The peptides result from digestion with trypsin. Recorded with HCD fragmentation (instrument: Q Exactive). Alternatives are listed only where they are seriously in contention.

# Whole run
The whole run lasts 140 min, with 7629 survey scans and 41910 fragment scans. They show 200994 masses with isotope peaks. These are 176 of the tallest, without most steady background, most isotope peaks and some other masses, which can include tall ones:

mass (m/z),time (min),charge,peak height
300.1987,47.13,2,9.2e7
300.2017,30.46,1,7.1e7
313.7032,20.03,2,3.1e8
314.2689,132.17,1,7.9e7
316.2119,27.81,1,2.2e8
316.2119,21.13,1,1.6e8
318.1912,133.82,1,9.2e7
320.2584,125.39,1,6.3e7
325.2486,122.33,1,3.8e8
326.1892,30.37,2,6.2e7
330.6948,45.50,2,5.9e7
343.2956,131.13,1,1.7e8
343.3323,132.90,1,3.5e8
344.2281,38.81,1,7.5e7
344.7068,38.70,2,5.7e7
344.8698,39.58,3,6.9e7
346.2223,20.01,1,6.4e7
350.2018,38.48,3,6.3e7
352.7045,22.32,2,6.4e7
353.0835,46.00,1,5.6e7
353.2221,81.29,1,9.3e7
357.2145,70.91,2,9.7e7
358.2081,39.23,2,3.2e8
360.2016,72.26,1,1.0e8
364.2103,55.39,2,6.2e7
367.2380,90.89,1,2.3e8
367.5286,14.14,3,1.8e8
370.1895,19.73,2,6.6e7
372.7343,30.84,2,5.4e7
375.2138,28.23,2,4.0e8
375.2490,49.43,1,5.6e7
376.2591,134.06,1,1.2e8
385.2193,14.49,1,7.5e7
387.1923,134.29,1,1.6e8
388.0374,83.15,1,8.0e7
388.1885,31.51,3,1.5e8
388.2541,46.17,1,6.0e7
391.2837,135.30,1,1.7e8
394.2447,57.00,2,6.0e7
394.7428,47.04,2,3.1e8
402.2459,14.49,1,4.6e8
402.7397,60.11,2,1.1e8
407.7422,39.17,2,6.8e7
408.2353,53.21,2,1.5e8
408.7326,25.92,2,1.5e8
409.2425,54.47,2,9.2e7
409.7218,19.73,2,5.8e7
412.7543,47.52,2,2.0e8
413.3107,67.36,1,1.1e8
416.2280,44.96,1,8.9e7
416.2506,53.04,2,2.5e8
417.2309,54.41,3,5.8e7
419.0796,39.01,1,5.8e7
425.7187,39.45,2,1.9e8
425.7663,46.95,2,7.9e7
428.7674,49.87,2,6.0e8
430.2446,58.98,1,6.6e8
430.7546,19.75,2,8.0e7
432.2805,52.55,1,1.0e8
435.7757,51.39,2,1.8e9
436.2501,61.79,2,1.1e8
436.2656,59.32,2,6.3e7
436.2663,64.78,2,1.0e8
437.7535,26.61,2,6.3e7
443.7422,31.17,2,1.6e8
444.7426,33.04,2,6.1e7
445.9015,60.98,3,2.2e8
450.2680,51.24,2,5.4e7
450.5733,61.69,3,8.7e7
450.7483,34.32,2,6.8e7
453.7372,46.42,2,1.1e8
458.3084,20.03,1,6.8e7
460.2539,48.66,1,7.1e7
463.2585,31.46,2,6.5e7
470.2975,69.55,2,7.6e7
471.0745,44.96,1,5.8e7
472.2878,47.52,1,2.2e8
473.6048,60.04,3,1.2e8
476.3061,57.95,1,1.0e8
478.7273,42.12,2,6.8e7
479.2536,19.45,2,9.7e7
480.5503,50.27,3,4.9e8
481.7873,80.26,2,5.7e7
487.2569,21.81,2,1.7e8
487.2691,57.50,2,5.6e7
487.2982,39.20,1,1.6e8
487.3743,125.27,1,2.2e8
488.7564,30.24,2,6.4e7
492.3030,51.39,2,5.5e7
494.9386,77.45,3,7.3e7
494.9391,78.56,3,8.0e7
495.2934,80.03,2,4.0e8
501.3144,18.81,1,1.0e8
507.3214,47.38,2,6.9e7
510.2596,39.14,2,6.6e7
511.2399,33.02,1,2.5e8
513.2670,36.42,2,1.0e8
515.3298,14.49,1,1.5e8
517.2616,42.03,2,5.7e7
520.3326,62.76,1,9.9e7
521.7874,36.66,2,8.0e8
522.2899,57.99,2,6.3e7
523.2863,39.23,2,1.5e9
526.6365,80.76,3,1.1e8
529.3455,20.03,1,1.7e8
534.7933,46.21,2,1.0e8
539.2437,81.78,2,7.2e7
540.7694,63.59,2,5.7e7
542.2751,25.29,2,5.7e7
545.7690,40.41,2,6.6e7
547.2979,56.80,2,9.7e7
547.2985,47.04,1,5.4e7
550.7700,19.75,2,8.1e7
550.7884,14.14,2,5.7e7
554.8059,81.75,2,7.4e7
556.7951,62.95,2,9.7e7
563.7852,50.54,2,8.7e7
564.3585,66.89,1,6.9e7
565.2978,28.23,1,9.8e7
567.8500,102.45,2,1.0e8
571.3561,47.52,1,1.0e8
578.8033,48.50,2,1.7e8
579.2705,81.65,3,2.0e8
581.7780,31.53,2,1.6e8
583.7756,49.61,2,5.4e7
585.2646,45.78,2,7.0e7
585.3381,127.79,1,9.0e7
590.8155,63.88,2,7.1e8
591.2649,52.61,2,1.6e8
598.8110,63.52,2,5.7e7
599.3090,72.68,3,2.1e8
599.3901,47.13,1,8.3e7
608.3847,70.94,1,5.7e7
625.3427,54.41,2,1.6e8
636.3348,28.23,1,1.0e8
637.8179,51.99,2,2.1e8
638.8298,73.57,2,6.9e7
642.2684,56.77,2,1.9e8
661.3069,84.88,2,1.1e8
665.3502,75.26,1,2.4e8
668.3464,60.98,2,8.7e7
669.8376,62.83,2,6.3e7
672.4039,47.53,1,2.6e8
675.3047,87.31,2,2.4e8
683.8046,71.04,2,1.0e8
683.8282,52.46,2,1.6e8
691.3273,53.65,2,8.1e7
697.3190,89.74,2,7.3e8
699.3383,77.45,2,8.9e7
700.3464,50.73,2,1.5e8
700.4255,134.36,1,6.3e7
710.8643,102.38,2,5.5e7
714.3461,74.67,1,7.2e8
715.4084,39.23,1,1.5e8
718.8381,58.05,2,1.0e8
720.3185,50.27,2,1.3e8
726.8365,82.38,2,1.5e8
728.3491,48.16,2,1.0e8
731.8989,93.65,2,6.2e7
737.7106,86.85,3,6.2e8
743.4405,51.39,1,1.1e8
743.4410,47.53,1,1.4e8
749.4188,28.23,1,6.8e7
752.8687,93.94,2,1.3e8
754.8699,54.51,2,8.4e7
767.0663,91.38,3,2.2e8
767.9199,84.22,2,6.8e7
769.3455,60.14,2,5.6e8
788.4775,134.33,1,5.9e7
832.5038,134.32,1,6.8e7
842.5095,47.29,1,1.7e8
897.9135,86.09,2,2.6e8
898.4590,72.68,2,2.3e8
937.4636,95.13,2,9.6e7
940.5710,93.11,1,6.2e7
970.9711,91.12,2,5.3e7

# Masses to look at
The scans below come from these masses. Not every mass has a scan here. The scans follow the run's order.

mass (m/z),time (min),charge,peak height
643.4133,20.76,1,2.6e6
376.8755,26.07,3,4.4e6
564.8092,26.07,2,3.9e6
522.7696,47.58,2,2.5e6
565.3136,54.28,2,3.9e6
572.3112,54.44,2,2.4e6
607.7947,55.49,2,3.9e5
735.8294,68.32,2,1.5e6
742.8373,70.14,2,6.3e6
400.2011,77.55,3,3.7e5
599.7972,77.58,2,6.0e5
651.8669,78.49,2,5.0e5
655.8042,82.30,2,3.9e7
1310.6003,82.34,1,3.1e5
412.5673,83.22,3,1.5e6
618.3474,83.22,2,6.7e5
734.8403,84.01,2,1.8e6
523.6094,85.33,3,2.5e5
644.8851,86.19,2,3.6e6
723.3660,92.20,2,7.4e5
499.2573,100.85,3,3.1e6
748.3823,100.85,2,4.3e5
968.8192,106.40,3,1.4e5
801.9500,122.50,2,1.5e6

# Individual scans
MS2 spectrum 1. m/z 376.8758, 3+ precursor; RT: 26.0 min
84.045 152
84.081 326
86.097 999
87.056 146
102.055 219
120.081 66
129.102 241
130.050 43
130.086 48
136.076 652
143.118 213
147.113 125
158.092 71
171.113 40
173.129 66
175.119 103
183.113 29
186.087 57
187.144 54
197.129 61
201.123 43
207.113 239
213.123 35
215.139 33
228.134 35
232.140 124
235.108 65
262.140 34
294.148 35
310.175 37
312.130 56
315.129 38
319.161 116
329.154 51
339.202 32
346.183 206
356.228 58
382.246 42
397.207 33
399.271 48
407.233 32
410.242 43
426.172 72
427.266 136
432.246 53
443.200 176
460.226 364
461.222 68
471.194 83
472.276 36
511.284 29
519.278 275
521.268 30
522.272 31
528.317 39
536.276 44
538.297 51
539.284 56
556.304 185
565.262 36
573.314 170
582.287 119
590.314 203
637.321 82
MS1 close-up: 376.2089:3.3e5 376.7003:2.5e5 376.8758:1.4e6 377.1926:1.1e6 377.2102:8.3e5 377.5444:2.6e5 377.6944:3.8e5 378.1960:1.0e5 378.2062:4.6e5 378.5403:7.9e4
Suggested sequence: KLNAEINNGR - confident, 99%
Ion assignments:
84.05: immonium E-H2O
84.08: immonium K-NH3
86.10: immonium L/I
87.06: immonium N
102.06: immonium E
158.09: y1-NH3
175.12: y1
232.14: y2
315.13: internal NAE
329.15: y3-NH3
339.20: b3-NH3
346.18: y3
356.23: b3
399.27: a4
410.24: b4-NH3
427.27: b4
443.20: y4-NH3
460.23: y4
528.32: a5
538.30: b5-H2O
539.28: b5-NH3
556.30: b5
573.31: y5

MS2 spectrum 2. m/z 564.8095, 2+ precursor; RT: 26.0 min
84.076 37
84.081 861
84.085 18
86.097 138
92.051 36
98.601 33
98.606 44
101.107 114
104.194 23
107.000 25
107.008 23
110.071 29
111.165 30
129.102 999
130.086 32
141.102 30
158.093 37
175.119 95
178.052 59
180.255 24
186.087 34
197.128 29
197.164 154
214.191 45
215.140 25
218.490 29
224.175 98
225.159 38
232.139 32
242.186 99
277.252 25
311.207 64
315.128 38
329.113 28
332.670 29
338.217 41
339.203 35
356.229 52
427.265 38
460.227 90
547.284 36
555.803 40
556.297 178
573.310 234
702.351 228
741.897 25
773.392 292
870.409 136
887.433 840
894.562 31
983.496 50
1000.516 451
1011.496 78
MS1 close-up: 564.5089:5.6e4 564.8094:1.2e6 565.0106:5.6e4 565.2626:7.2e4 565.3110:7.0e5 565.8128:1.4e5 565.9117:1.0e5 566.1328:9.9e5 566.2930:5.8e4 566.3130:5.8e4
Same neutral mass as scan 1, at another charge and at about the same time. Shared peaks include scan 1's b3, b4, y1, y2, y4 and y5.
Suggested sequence: KLNAEINNGR - confident, 99%
Ion assignments:
84.08: immonium K-NH3
86.10: immonium L/I
101.11: a1
158.09: y1-NH3
175.12: y1
186.09: internal NA
214.19: a2
224.18: b2-H2O
225.16: b2-NH3
232.14: y2
242.19: b2
315.13: internal NAE
338.22: b3-H2O
339.20: b3-NH3
356.23: b3
427.27: b4
460.23: y4
555.80: precursor-H2O++
556.30: precursor-NH3++
573.31: y5
702.35: y6
773.39: y7
870.41: y8-NH3
887.43: y8
983.50: y9-NH3
1000.52: y9

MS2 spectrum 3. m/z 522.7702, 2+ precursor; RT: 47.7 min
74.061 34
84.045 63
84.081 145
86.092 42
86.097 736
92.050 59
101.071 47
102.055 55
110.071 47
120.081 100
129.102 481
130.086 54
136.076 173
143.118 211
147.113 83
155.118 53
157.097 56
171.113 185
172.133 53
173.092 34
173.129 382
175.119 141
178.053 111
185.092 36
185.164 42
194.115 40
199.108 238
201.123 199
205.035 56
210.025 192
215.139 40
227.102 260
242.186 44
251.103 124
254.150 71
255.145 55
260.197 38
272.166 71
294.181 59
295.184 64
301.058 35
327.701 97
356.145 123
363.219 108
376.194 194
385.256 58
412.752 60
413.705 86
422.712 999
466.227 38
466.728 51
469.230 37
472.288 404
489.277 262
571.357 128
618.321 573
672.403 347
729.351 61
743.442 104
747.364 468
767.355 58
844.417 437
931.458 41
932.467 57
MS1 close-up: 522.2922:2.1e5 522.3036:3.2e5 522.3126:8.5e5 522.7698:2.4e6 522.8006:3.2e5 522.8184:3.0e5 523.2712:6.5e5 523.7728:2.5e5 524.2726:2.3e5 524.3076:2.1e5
Suggested sequence: LSPEEISNR - confident, 99%
Ion assignments:
84.05: immonium E-H2O
86.10: immonium L/I
102.06: immonium E
157.10: internal SP-CO
173.13: a2
175.12: y1
185.09: internal SP
199.11: internal PE-CO
201.12: b2
227.10: internal PE
356.15: internal PEE
376.19: y3
413.71: y7-H2O++
422.71: y7++
466.23: y8++
469.23: internal PEEI
489.28: y4
618.32: y5
729.35: y6-H2O
747.36: y6
844.42: y7

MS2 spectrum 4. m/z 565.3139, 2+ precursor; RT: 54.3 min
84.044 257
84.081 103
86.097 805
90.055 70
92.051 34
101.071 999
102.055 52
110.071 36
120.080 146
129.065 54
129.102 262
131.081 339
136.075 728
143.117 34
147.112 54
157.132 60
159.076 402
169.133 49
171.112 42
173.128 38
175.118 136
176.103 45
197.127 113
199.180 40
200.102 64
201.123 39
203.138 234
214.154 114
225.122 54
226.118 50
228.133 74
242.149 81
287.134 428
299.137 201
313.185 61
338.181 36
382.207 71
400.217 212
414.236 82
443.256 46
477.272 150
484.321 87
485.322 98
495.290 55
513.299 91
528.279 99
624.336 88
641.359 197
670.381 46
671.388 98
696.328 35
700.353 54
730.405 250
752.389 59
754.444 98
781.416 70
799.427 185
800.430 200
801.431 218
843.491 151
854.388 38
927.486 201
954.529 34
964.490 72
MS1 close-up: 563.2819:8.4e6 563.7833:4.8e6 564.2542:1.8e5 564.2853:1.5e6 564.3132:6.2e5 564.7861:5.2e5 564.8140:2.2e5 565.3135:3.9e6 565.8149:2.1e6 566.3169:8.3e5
Suggested sequence: SAQLGDKVQLA - confident, 99%
Ion assignments:
84.04: immonium Q-NH3
84.08: immonium K-NH3
86.10: immonium L/I
90.06: y1
101.07: immonium Q
131.08: a2
159.08: b2
203.14: y2
287.13: b3
313.19: y3-H2O
382.21: b4-H2O
400.22: b4
414.24: internal LGDK
477.27: y9-H2O++
700.35: b7
730.41: y7
781.42: b8-H2O
799.43: b8
843.49: y8
927.49: b9
954.53: y9-NH3

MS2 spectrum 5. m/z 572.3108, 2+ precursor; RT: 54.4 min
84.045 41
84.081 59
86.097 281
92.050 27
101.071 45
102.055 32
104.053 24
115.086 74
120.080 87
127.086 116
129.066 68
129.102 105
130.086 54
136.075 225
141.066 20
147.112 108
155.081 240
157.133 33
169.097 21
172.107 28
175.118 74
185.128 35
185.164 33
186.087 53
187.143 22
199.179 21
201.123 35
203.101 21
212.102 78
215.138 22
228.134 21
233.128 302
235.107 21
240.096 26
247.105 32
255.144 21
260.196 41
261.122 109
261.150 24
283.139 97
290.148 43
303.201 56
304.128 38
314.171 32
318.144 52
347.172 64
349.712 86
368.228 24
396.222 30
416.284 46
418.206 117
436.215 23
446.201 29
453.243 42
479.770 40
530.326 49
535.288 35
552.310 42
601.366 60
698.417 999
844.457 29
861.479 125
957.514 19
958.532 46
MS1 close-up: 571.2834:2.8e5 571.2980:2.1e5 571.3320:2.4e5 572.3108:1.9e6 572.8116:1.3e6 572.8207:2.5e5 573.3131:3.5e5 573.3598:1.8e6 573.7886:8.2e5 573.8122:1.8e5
Suggested sequence: AGGPYPANLGVK - confident, 99%
Ion assignments:
84.08: immonium K-NH3
86.10: immonium L/I
101.07: a2
127.09: internal GP-CO
129.07: b2
129.10: y1-H2O
130.09: y1-NH3
136.08: immonium Y
147.11: y1
155.08: internal GP
169.10: internal PA
186.09: b3
212.10: internal GGP
228.13: internal NL
233.13: internal PY-CO
255.14: a4
261.12: internal PY
283.14: b4
303.20: y3
318.14: internal GPY
349.71: y7++
396.22: internal PANL
416.28: y4
418.21: a5
446.20: b5
453.24: internal PANLG
479.77: y9++
530.33: y5
552.31: internal PANLGV
601.37: y6
698.42: y7
844.46: y8-NH3
861.48: y8
958.53: y9

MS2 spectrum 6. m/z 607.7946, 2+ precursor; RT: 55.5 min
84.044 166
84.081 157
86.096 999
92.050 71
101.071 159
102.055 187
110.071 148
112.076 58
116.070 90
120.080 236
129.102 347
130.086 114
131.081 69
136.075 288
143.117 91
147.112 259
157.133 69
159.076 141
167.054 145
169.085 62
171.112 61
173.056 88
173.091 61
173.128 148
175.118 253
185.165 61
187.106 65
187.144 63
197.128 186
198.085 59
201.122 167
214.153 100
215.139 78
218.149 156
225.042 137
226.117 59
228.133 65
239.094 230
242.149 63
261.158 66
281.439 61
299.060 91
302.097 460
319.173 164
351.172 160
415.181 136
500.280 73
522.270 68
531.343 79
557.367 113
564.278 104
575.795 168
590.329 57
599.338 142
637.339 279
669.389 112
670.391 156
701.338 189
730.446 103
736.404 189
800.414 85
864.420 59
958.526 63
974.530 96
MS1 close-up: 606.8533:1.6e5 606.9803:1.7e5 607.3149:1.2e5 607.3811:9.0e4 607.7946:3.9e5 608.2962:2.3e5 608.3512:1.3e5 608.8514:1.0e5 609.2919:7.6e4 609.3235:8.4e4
Suggested sequence: DGELVHM(ox)LER - confident, 99%
Ion assignments:
84.04: immonium E-H2O
86.10: immonium L/I
102.06: immonium E
110.07: immonium H
173.06: b2
175.12: y1
302.10: b3
319.17: y5-CH4SO++
351.17: y5++
415.18: b4
500.28: y4-CH4SO
564.28: y4
575.80: precursor-CH4SO++
637.34: y5-CH4SO
701.34: y5
736.40: y6-CH4SO

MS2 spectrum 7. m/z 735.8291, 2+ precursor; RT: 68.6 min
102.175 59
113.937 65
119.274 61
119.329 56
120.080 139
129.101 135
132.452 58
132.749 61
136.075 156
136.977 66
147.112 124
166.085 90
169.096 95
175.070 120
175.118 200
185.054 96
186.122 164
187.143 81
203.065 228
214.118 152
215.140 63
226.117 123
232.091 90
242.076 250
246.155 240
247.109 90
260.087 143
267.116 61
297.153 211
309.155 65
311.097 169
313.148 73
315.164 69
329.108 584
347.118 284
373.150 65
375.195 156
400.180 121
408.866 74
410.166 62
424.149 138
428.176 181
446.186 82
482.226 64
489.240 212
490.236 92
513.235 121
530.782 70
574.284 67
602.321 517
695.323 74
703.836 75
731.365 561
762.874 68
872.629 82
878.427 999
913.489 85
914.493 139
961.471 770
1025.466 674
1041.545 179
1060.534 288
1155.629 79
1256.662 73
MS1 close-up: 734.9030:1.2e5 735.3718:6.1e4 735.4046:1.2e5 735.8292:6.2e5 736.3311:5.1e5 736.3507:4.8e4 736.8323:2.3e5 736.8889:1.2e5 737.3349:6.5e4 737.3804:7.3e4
Suggested sequence: DSGSVM(ox)FELNEAR - confident, 99%
Ion assignments:
120.08: immonium F
175.07: a2
175.12: y1
185.05: b2-H2O
203.07: b2
232.09: a3
242.08: b3-H2O
246.16: y2
247.11: internal VM(ox)
260.09: b3
329.11: b4-H2O
347.12: b4
375.20: y3
424.15: internal M(ox)FE
428.18: b5-H2O
446.19: b5
489.24: y4
513.24: y8++
602.32: y5
731.37: y6
878.43: y7
961.47: y8-CH4SO
1025.47: y8
1060.53: y9-CH4SO

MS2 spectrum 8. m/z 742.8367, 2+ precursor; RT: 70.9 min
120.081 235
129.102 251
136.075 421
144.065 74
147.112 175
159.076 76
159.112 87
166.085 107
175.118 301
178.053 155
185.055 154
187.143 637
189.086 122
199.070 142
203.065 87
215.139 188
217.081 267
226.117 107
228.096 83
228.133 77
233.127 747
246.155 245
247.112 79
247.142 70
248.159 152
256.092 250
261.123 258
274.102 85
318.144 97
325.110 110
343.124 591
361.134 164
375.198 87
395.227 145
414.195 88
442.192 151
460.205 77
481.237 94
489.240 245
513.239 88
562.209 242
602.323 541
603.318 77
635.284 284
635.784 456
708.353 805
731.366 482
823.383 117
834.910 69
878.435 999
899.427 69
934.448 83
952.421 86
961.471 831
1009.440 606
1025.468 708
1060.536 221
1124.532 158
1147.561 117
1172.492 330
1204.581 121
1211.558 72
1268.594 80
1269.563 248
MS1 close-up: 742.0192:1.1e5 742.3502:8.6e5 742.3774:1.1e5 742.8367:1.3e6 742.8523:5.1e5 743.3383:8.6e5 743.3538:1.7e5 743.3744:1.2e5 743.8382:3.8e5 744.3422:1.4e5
Suggested sequence: no reliable match

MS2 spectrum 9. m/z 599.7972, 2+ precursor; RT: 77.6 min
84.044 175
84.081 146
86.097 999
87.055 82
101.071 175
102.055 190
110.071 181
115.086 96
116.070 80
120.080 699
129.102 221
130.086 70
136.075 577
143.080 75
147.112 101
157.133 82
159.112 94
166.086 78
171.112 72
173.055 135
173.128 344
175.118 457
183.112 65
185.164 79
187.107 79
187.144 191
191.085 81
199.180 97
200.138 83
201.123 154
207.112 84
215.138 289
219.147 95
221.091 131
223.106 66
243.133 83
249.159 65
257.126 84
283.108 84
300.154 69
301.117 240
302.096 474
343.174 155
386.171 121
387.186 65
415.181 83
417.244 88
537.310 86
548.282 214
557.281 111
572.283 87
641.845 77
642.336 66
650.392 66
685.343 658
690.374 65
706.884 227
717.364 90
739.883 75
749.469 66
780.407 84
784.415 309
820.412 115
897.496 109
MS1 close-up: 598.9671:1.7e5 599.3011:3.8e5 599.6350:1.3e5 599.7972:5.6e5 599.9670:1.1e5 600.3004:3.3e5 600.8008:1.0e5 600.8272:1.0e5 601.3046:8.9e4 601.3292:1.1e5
Against scan 6, the neutral mass is about 15.99 Da lighter. Recurring here: scan 6's b2, b3, b4 and y1. Shifted by that mass, divided by the ion's charge: that scan's y4 to 548.28, y5 to 685.34, y5++ to 343.17.
Suggested sequence: DGELVHMLER - confident, 99%
Ion assignments:
84.04: immonium E-H2O
86.10: immonium L/I
102.06: immonium E
110.07: immonium H
173.06: b2
175.12: y1
300.15: internal GEL
302.10: b3
343.17: y5++
387.19: a4
415.18: b4
417.24: y3
548.28: y4
685.34: y5
784.42: y6
897.50: y7

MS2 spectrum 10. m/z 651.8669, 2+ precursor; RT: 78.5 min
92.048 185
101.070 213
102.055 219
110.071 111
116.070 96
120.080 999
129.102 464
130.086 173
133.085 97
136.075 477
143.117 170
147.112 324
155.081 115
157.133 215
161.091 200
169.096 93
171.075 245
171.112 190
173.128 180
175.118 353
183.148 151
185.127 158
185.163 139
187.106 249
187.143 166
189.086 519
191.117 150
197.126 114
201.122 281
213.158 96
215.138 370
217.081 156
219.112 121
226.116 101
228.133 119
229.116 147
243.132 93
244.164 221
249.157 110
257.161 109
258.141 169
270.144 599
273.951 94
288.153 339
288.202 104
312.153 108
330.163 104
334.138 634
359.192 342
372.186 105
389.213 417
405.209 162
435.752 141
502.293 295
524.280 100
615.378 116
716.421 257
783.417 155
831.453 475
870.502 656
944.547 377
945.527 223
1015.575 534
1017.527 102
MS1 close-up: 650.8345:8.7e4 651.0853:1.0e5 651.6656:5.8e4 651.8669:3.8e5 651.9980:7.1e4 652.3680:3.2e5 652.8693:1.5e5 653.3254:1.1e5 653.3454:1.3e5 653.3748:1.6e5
Suggested sequence: STVAIDTILNQK - confident, 99%
Ion assignments:
101.07: immonium Q
129.10: y1-H2O
130.09: y1-NH3
147.11: y1
161.09: a2
171.08: b2-H2O
189.09: b2
257.16: y2-H2O
258.14: y2-NH3
270.14: b3-H2O
288.15: b3
312.15: internal IDT-H2O
330.16: internal IDT
359.19: b4
372.19: y3-NH3
389.21: y3
502.29: y4
615.38: y5
716.42: y6
783.42: b8-H2O
831.45: y7
944.55: y8
1015.58: y9

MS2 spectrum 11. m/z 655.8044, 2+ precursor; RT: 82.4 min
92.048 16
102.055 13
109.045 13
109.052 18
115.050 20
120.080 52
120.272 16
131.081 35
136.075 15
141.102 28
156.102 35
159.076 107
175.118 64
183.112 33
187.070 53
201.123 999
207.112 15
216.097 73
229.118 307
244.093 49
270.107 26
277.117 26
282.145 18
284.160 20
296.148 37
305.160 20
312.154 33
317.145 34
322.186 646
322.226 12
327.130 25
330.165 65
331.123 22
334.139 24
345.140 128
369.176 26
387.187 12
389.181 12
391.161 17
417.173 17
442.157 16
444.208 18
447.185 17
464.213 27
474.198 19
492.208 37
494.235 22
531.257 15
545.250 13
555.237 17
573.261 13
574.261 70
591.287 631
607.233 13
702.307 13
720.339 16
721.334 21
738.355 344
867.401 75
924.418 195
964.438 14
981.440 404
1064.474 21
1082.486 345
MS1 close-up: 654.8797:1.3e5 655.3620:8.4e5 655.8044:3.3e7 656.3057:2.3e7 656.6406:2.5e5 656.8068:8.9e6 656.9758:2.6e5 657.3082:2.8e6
Suggested sequence: DITGGEFPGDFR - confident, 99%
Ion assignments:
102.06: immonium E
115.05: internal GG
120.08: immonium F
131.08: internal TG-CO
159.08: internal TG
175.12: y1
187.07: internal GE
201.12: a2
216.10: internal TGG
229.12: b2
244.09: internal GGE
270.11: internal PGD
277.12: internal EF
305.16: y2-NH3
312.15: b3-H2O
322.19: y2
330.17: b3
334.14: internal GEF
345.14: internal TGGE
369.18: b4-H2O
387.19: b4
391.16: internal GGEF
417.17: internal FPGD
444.21: b5
494.24: y4
555.24: b6-H2O
574.26: y5-NH3
591.29: y5
702.31: b7-H2O
720.34: y6-H2O
721.33: y6-NH3
738.36: y6
867.40: y7
924.42: y8
981.44: y9
1064.47: y10-H2O
1082.49: y10

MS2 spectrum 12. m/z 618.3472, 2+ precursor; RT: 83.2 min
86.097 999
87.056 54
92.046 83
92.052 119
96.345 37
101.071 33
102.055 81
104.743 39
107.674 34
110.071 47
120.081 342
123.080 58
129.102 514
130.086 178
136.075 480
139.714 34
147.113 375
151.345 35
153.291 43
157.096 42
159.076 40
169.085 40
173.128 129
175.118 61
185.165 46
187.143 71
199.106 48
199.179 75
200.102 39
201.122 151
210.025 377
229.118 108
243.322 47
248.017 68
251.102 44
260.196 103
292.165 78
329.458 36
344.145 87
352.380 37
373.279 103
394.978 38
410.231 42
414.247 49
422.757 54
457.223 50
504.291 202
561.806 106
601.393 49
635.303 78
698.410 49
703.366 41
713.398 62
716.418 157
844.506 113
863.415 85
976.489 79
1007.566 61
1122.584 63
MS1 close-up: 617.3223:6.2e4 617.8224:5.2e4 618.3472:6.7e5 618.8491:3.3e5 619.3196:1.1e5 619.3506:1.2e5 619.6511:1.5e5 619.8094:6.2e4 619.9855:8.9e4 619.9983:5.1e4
Suggested sequence: IDYKDIDLLK - confident, 99%
Ion assignments:
86.10: immonium L/I
129.10: y1-H2O
130.09: y1-NH3
136.08: immonium Y
147.11: y1
201.12: a2
229.12: b2
260.20: y2
292.17: internal YK
344.15: internal DID
373.28: y3
414.25: y7-NH3++
422.76: y7++
504.29: y8++
561.81: y9++
601.39: y5
635.30: b5
698.41: y6-H2O
716.42: y6
844.51: y7
863.42: b7
976.49: b8
1007.57: y8
1122.58: y9

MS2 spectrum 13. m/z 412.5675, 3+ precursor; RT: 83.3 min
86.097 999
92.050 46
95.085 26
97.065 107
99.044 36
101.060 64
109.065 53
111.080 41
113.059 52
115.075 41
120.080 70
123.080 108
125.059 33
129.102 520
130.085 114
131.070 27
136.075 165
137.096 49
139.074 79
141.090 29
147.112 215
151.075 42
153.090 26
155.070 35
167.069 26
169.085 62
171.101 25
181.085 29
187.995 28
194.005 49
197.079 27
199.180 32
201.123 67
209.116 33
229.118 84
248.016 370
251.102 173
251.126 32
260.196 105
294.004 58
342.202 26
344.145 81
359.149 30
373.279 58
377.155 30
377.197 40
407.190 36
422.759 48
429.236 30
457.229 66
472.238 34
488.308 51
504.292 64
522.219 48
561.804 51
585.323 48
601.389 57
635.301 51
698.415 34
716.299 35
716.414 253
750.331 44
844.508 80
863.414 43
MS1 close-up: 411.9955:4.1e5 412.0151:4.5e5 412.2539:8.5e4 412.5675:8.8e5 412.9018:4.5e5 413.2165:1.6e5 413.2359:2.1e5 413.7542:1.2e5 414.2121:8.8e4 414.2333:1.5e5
Same neutral mass as scan 12, in a different charge state and at about the same time. The peaks in common include that scan's y2, y3, y5, y6, y7, y7++, y8++ and y9++.
Suggested sequence: IDYKDIDLLK - confident, 99%
Ion assignments:
86.10: immonium L/I
129.10: y1-H2O
130.09: y1-NH3
136.08: immonium Y
147.11: y1
201.12: a2
229.12: b2
260.20: y2
342.20: internal IDL
344.15: internal DID
373.28: y3
407.19: internal DYK
422.76: y7++
457.23: internal DIDL
472.24: internal KDID
488.31: y4
504.29: y8++
522.22: internal DYKD
561.80: y9++
601.39: y5
635.30: b5
716.41: y6
844.51: y7
863.41: b7

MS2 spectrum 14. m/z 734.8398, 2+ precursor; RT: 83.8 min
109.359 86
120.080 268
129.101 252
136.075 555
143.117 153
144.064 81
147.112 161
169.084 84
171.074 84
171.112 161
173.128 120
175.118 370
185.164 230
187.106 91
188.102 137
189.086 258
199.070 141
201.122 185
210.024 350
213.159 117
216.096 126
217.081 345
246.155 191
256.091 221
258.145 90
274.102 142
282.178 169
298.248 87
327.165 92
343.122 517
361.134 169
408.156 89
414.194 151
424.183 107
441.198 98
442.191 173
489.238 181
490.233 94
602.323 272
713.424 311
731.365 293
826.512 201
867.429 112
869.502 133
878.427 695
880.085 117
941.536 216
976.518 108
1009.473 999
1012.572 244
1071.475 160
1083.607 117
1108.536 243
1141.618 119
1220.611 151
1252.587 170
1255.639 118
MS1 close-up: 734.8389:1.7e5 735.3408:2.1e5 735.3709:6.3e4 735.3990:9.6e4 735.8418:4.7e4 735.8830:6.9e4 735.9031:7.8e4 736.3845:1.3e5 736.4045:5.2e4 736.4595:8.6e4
Suggested sequence: no peptide assigned

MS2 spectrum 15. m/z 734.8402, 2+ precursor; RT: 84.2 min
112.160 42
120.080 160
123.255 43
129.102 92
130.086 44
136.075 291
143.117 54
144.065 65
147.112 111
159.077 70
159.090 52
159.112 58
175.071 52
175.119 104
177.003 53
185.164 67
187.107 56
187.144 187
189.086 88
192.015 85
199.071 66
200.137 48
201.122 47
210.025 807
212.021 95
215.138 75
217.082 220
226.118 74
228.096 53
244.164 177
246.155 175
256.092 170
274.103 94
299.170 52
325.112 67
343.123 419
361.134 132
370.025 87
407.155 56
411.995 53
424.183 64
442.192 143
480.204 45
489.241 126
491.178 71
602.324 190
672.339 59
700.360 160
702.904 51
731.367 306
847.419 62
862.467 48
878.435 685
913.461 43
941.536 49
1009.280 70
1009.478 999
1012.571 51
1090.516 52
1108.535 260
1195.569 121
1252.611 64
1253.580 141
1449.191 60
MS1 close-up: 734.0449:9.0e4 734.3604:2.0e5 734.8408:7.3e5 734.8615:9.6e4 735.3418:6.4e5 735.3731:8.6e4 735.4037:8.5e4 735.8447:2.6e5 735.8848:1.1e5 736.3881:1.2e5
Suggested sequence: unassigned

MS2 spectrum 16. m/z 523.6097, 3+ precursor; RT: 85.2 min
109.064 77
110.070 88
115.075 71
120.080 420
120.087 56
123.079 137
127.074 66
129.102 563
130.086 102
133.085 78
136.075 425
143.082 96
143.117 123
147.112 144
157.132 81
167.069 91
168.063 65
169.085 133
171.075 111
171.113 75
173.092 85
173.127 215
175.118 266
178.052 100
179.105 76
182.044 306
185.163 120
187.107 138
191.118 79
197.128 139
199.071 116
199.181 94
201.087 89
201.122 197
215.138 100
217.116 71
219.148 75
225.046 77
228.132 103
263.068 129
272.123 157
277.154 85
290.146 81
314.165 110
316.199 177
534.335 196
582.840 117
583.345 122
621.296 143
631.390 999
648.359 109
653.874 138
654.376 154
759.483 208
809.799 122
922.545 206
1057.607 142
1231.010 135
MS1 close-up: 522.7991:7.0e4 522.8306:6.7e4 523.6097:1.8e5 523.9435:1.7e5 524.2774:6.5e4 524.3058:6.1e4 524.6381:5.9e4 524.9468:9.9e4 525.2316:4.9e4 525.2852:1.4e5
Suggested sequence: DM(ox)AAELYKPFVIR - confident, 99%
Ion assignments:
120.08: immonium F
136.08: immonium Y
175.12: y1
199.07: b2-CH4SO
263.07: b2
272.12: internal AAE
316.20: y5++
534.34: y4
582.84: y9++
583.35: y9++ 13C
631.39: y5
653.87: y11++
654.38: y11++ 13C
759.48: y6
922.55: y7

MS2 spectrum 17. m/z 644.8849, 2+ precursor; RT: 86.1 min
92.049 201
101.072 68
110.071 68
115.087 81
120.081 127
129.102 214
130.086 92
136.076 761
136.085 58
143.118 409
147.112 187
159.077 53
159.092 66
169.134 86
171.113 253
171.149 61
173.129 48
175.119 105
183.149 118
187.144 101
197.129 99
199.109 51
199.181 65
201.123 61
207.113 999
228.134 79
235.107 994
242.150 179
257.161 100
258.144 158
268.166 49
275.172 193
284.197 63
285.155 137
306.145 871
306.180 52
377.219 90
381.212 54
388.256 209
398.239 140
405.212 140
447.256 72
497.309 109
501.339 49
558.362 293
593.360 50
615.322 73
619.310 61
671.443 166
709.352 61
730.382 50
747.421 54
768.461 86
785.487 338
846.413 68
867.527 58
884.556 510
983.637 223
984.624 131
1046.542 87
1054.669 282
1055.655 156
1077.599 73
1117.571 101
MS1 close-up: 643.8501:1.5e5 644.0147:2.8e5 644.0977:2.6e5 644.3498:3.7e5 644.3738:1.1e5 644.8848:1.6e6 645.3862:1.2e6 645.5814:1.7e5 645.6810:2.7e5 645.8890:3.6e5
Suggested sequence: AYAVVNLGLIQK - confident, 99%
Ion assignments:
101.07: immonium Q
129.10: y1-H2O
130.09: y1-NH3
136.08: immonium Y
143.12: internal AV-CO
147.11: y1
171.11: internal AV
207.11: a2
228.13: internal NL
235.11: b2
242.15: internal IQ
257.16: y2-H2O
258.14: y2-NH3
275.17: y2
284.20: internal LGL
285.16: internal NLG
306.15: b3
377.22: a4
388.26: y3
398.24: internal NLGL
405.21: b4
501.34: y4
558.36: y5
671.44: y6
768.46: y7-NH3
785.49: y7
867.53: y8-NH3
884.56: y8
1054.67: y10

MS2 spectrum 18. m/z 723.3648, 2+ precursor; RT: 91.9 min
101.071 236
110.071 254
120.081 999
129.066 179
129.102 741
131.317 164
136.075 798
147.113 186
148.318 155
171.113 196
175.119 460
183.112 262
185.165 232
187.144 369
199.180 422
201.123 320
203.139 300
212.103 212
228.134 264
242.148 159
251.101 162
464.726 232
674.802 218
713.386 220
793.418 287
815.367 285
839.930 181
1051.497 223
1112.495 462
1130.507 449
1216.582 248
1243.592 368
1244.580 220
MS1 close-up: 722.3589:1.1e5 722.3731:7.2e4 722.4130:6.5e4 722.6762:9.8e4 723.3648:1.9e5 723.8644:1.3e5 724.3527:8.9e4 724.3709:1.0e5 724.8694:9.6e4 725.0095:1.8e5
Suggested sequence: unknown

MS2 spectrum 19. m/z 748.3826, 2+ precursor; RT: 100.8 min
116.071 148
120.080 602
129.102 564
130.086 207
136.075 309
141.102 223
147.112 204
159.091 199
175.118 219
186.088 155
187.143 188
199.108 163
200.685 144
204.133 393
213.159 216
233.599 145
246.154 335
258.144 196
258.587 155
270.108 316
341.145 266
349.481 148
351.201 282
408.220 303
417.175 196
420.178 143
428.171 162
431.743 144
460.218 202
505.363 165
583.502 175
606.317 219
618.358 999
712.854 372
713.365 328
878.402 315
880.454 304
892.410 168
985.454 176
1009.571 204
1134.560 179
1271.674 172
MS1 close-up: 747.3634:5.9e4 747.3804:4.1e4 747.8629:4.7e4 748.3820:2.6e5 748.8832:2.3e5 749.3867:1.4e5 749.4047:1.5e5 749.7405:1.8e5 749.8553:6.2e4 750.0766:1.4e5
Suggested sequence: APGDFKFDPLGFGK - confident, 99%
Ion assignments:
120.08: immonium F
129.10: y1-H2O
130.09: y1-NH3
141.10: a2
147.11: y1
204.13: y2
270.11: internal PGD
341.15: b4
351.20: y3
408.22: y4
417.18: internal PGDF
618.36: y6
712.85: y13++
878.40: b8
880.45: y8

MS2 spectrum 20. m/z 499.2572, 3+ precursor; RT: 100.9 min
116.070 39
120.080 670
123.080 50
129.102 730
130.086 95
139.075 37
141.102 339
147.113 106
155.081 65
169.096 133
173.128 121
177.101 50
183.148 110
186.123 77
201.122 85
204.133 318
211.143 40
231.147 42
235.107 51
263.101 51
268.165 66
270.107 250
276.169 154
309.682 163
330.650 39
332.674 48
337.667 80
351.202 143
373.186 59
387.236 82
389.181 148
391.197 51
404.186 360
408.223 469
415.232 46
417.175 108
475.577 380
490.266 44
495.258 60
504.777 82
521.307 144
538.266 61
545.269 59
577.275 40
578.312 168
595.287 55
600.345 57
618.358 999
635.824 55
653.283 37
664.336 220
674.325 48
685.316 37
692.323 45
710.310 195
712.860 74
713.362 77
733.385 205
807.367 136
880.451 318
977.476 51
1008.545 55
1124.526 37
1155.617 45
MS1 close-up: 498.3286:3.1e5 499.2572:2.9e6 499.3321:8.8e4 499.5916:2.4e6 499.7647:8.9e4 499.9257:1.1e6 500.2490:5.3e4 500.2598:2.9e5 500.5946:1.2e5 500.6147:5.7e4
The same neutral mass as scan 19, in a different charge state and at about the same time. Recurring here: that scan's y1, y2, y3, y4, y6, y8 and y13++.
Suggested sequence: APGDFKFDPLGFGK - confident, 99%
Ion assignments:
120.08: immonium F
129.10: y1-H2O
130.09: y1-NH3
141.10: a2
147.11: y1
155.08: internal PG
169.10: b2
183.15: internal PL-CO
186.12: y2-H2O
204.13: y2
211.14: internal PL
235.11: internal DF-CO
263.10: internal DF
268.17: internal PLG
270.11: internal PGD
276.17: internal FK
309.68: y6++
351.20: y3
373.19: b7-H2O++
391.20: y4-NH3
408.22: y4
415.23: internal PLGF
417.18: internal PGDF
475.58: y13+++
504.78: y9++
521.31: y5
538.27: internal DFKF
545.27: internal PGDFK
578.31: y10++
618.36: y6
635.82: y11++
664.34: y12++
712.86: y13++
713.36: y13++ 13C
733.39: y7
880.45: y8
1008.55: y9
1155.62: y10

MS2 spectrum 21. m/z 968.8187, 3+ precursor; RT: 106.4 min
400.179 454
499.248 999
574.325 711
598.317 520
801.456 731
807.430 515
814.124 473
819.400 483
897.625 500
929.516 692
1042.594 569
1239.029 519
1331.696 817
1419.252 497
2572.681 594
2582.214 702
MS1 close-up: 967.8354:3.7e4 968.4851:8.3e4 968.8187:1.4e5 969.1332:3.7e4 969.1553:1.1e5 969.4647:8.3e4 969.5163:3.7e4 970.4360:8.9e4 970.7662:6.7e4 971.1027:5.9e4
Suggested sequence: AAEQVVFGDPEVTTGASSDLQQVTNLAR as its M+1 isotope - fairly confident, 90%
Ion assignments:
400.18: b4
499.25: b5
574.33: y5
598.32: b6
801.46: y7
929.52: y8
1042.59: y9
1331.70: y12

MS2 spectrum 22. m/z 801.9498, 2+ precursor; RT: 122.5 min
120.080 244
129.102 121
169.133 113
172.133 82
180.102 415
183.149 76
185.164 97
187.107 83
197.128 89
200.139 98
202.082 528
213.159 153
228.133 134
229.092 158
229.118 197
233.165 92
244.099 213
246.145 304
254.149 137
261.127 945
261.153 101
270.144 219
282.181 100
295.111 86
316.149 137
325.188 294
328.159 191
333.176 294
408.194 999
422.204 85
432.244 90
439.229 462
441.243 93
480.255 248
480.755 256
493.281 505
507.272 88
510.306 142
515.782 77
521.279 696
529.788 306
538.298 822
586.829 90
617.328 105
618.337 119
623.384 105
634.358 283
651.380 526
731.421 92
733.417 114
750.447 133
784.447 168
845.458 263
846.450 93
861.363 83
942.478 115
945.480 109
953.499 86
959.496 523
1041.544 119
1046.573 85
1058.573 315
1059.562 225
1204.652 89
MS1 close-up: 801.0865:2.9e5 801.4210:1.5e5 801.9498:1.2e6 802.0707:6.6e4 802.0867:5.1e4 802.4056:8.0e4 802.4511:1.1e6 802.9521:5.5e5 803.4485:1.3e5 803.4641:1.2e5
Suggested sequence: LM(ox)FIPINNVIVSNL - confident, 99%
Ion assignments:
120.08: immonium F
197.13: b2-CH4SO
228.13: y2-H2O
229.12: y2-NH3
246.15: y2
261.13: b2
316.15: y3-NH3
325.19: internal PIN
328.16: internal NNV
333.18: y3
408.19: b3
432.24: y4
439.23: internal PINN
441.24: internal INNV
493.28: a4
521.28: b4
538.30: internal PINNV
618.34: b5
651.38: internal PINNVI
731.42: b6
845.46: b7
942.48: b8-NH3
959.50: b8
1041.54: b9-NH3
1058.57: b9

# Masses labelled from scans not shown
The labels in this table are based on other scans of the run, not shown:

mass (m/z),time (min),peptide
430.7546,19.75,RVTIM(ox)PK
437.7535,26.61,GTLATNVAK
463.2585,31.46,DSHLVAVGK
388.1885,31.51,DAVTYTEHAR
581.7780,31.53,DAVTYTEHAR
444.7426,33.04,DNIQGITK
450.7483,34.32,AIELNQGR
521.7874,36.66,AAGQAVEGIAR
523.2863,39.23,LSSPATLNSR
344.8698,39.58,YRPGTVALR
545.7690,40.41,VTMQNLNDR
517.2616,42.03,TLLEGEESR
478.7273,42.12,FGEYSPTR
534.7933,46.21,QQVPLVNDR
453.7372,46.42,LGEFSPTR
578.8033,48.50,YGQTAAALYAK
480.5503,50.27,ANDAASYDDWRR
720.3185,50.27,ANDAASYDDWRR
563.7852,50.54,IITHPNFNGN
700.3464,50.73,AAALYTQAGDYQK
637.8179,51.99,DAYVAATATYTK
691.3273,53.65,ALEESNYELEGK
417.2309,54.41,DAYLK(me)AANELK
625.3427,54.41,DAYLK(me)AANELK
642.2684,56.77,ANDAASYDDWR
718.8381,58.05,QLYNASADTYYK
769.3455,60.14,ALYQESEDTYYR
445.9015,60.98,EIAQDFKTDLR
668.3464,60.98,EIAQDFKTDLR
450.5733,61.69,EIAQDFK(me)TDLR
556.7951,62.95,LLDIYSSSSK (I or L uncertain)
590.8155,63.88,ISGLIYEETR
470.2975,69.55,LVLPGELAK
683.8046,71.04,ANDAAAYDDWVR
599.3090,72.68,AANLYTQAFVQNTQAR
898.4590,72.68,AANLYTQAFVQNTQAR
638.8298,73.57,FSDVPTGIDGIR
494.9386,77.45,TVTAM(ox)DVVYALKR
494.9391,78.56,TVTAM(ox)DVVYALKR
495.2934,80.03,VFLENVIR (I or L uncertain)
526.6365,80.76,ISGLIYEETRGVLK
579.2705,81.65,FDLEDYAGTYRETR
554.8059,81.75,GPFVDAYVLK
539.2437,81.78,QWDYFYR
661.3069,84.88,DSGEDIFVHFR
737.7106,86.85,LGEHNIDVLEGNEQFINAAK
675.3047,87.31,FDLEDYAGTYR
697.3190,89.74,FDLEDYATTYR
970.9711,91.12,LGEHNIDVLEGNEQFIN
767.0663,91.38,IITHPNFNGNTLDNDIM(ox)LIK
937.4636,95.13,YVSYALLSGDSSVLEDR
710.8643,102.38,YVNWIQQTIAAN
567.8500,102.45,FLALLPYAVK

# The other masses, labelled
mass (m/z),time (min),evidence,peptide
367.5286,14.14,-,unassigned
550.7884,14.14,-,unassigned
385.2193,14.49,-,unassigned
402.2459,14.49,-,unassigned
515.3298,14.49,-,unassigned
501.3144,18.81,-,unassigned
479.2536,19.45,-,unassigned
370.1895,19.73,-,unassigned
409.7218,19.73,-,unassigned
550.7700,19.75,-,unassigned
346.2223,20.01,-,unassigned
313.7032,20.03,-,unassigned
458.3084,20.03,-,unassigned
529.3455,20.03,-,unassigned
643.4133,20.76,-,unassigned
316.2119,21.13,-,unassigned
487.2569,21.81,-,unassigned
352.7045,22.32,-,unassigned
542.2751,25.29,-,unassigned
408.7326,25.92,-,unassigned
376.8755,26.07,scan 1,KLNAEINNGR
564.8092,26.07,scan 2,KLNAEINNGR
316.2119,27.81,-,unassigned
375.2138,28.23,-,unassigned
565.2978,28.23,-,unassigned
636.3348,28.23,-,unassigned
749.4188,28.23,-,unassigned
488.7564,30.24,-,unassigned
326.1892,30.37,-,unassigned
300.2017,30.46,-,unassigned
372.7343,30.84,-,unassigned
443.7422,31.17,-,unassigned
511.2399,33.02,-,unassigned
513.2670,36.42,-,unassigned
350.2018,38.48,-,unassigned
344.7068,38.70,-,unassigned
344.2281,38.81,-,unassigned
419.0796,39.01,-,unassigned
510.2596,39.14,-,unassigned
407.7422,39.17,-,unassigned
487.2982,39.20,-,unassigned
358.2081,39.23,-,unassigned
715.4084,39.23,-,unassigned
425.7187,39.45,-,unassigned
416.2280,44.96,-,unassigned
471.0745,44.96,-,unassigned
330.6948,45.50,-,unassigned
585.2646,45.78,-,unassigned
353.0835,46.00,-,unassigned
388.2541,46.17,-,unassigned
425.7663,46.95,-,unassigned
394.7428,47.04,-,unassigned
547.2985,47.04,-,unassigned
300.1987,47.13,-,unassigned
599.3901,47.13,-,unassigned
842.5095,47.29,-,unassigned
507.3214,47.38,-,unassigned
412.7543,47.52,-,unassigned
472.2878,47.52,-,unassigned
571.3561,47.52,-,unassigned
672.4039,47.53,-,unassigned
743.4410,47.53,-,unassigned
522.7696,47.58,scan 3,LSPEEISNR
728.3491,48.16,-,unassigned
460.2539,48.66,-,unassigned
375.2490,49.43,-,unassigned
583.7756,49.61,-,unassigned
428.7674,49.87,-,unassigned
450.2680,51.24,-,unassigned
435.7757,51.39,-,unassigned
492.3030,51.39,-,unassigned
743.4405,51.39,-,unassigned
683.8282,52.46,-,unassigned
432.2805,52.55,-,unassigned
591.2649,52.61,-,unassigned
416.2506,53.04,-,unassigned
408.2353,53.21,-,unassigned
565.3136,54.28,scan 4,SAQLGDKVQLA
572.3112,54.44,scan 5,AGGPYPANLGVK
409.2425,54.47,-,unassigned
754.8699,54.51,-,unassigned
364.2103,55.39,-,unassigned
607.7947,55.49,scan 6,DGELVHM(ox)LER
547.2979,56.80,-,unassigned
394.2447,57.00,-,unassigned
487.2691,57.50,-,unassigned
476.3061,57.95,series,"likely a PEG-type polymer or detergent, in a series 44.026 Da apart in neutral mass"
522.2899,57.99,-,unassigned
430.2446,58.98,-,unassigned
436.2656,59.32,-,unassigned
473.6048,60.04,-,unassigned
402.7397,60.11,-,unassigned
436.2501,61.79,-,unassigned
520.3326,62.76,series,"likely a PEG-type polymer or detergent, in a series 44.026 Da apart in neutral mass"
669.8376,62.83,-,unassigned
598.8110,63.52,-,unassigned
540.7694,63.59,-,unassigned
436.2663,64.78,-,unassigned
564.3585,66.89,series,"likely a PEG-type polymer or detergent, in a series 44.026 Da apart in neutral mass"
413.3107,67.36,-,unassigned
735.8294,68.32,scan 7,DSGSVM(ox)FELNEAR
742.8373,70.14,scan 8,unassigned
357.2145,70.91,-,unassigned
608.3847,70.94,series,"likely a PEG-type polymer or detergent, in a series 44.026 Da apart in neutral mass"
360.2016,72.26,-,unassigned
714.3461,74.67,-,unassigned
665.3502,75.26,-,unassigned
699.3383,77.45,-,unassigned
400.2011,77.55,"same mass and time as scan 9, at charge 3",DGELVHMLER
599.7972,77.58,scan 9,DGELVHMLER
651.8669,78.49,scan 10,STVAIDTILNQK
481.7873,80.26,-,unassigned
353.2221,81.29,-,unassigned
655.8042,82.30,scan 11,DITGGEFPGDFR
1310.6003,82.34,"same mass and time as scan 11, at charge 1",DITGGEFPGDFR
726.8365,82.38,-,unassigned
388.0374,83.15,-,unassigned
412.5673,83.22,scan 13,IDYKDIDLLK
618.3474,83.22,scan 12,IDYKDIDLLK
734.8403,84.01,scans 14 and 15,unassigned
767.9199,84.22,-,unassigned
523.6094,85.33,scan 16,DM(ox)AAELYKPFVIR
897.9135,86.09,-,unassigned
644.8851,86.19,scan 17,AYAVVNLGLIQK
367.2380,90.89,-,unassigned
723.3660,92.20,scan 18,unassigned
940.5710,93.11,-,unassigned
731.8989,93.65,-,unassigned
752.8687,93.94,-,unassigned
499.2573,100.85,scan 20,APGDFKFDPLGFGK
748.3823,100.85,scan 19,APGDFKFDPLGFGK
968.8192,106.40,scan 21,AAEQVVFGDPEVTTGASSDLQQVTNLAR as its M+1 isotope
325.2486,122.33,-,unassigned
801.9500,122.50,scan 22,LM(ox)FIPINNVIVSNL
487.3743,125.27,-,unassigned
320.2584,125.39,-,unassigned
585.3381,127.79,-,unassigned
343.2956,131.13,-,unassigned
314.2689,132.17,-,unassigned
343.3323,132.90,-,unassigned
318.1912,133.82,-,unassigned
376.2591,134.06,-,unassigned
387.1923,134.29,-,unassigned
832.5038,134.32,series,"likely a PEG-type polymer or detergent, in a series 44.026 Da apart in neutral mass"
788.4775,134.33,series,"likely a PEG-type polymer or detergent, in a series 44.026 Da apart in neutral mass"
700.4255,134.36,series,"likely a PEG-type polymer or detergent, in a series 44.026 Da apart in neutral mass"
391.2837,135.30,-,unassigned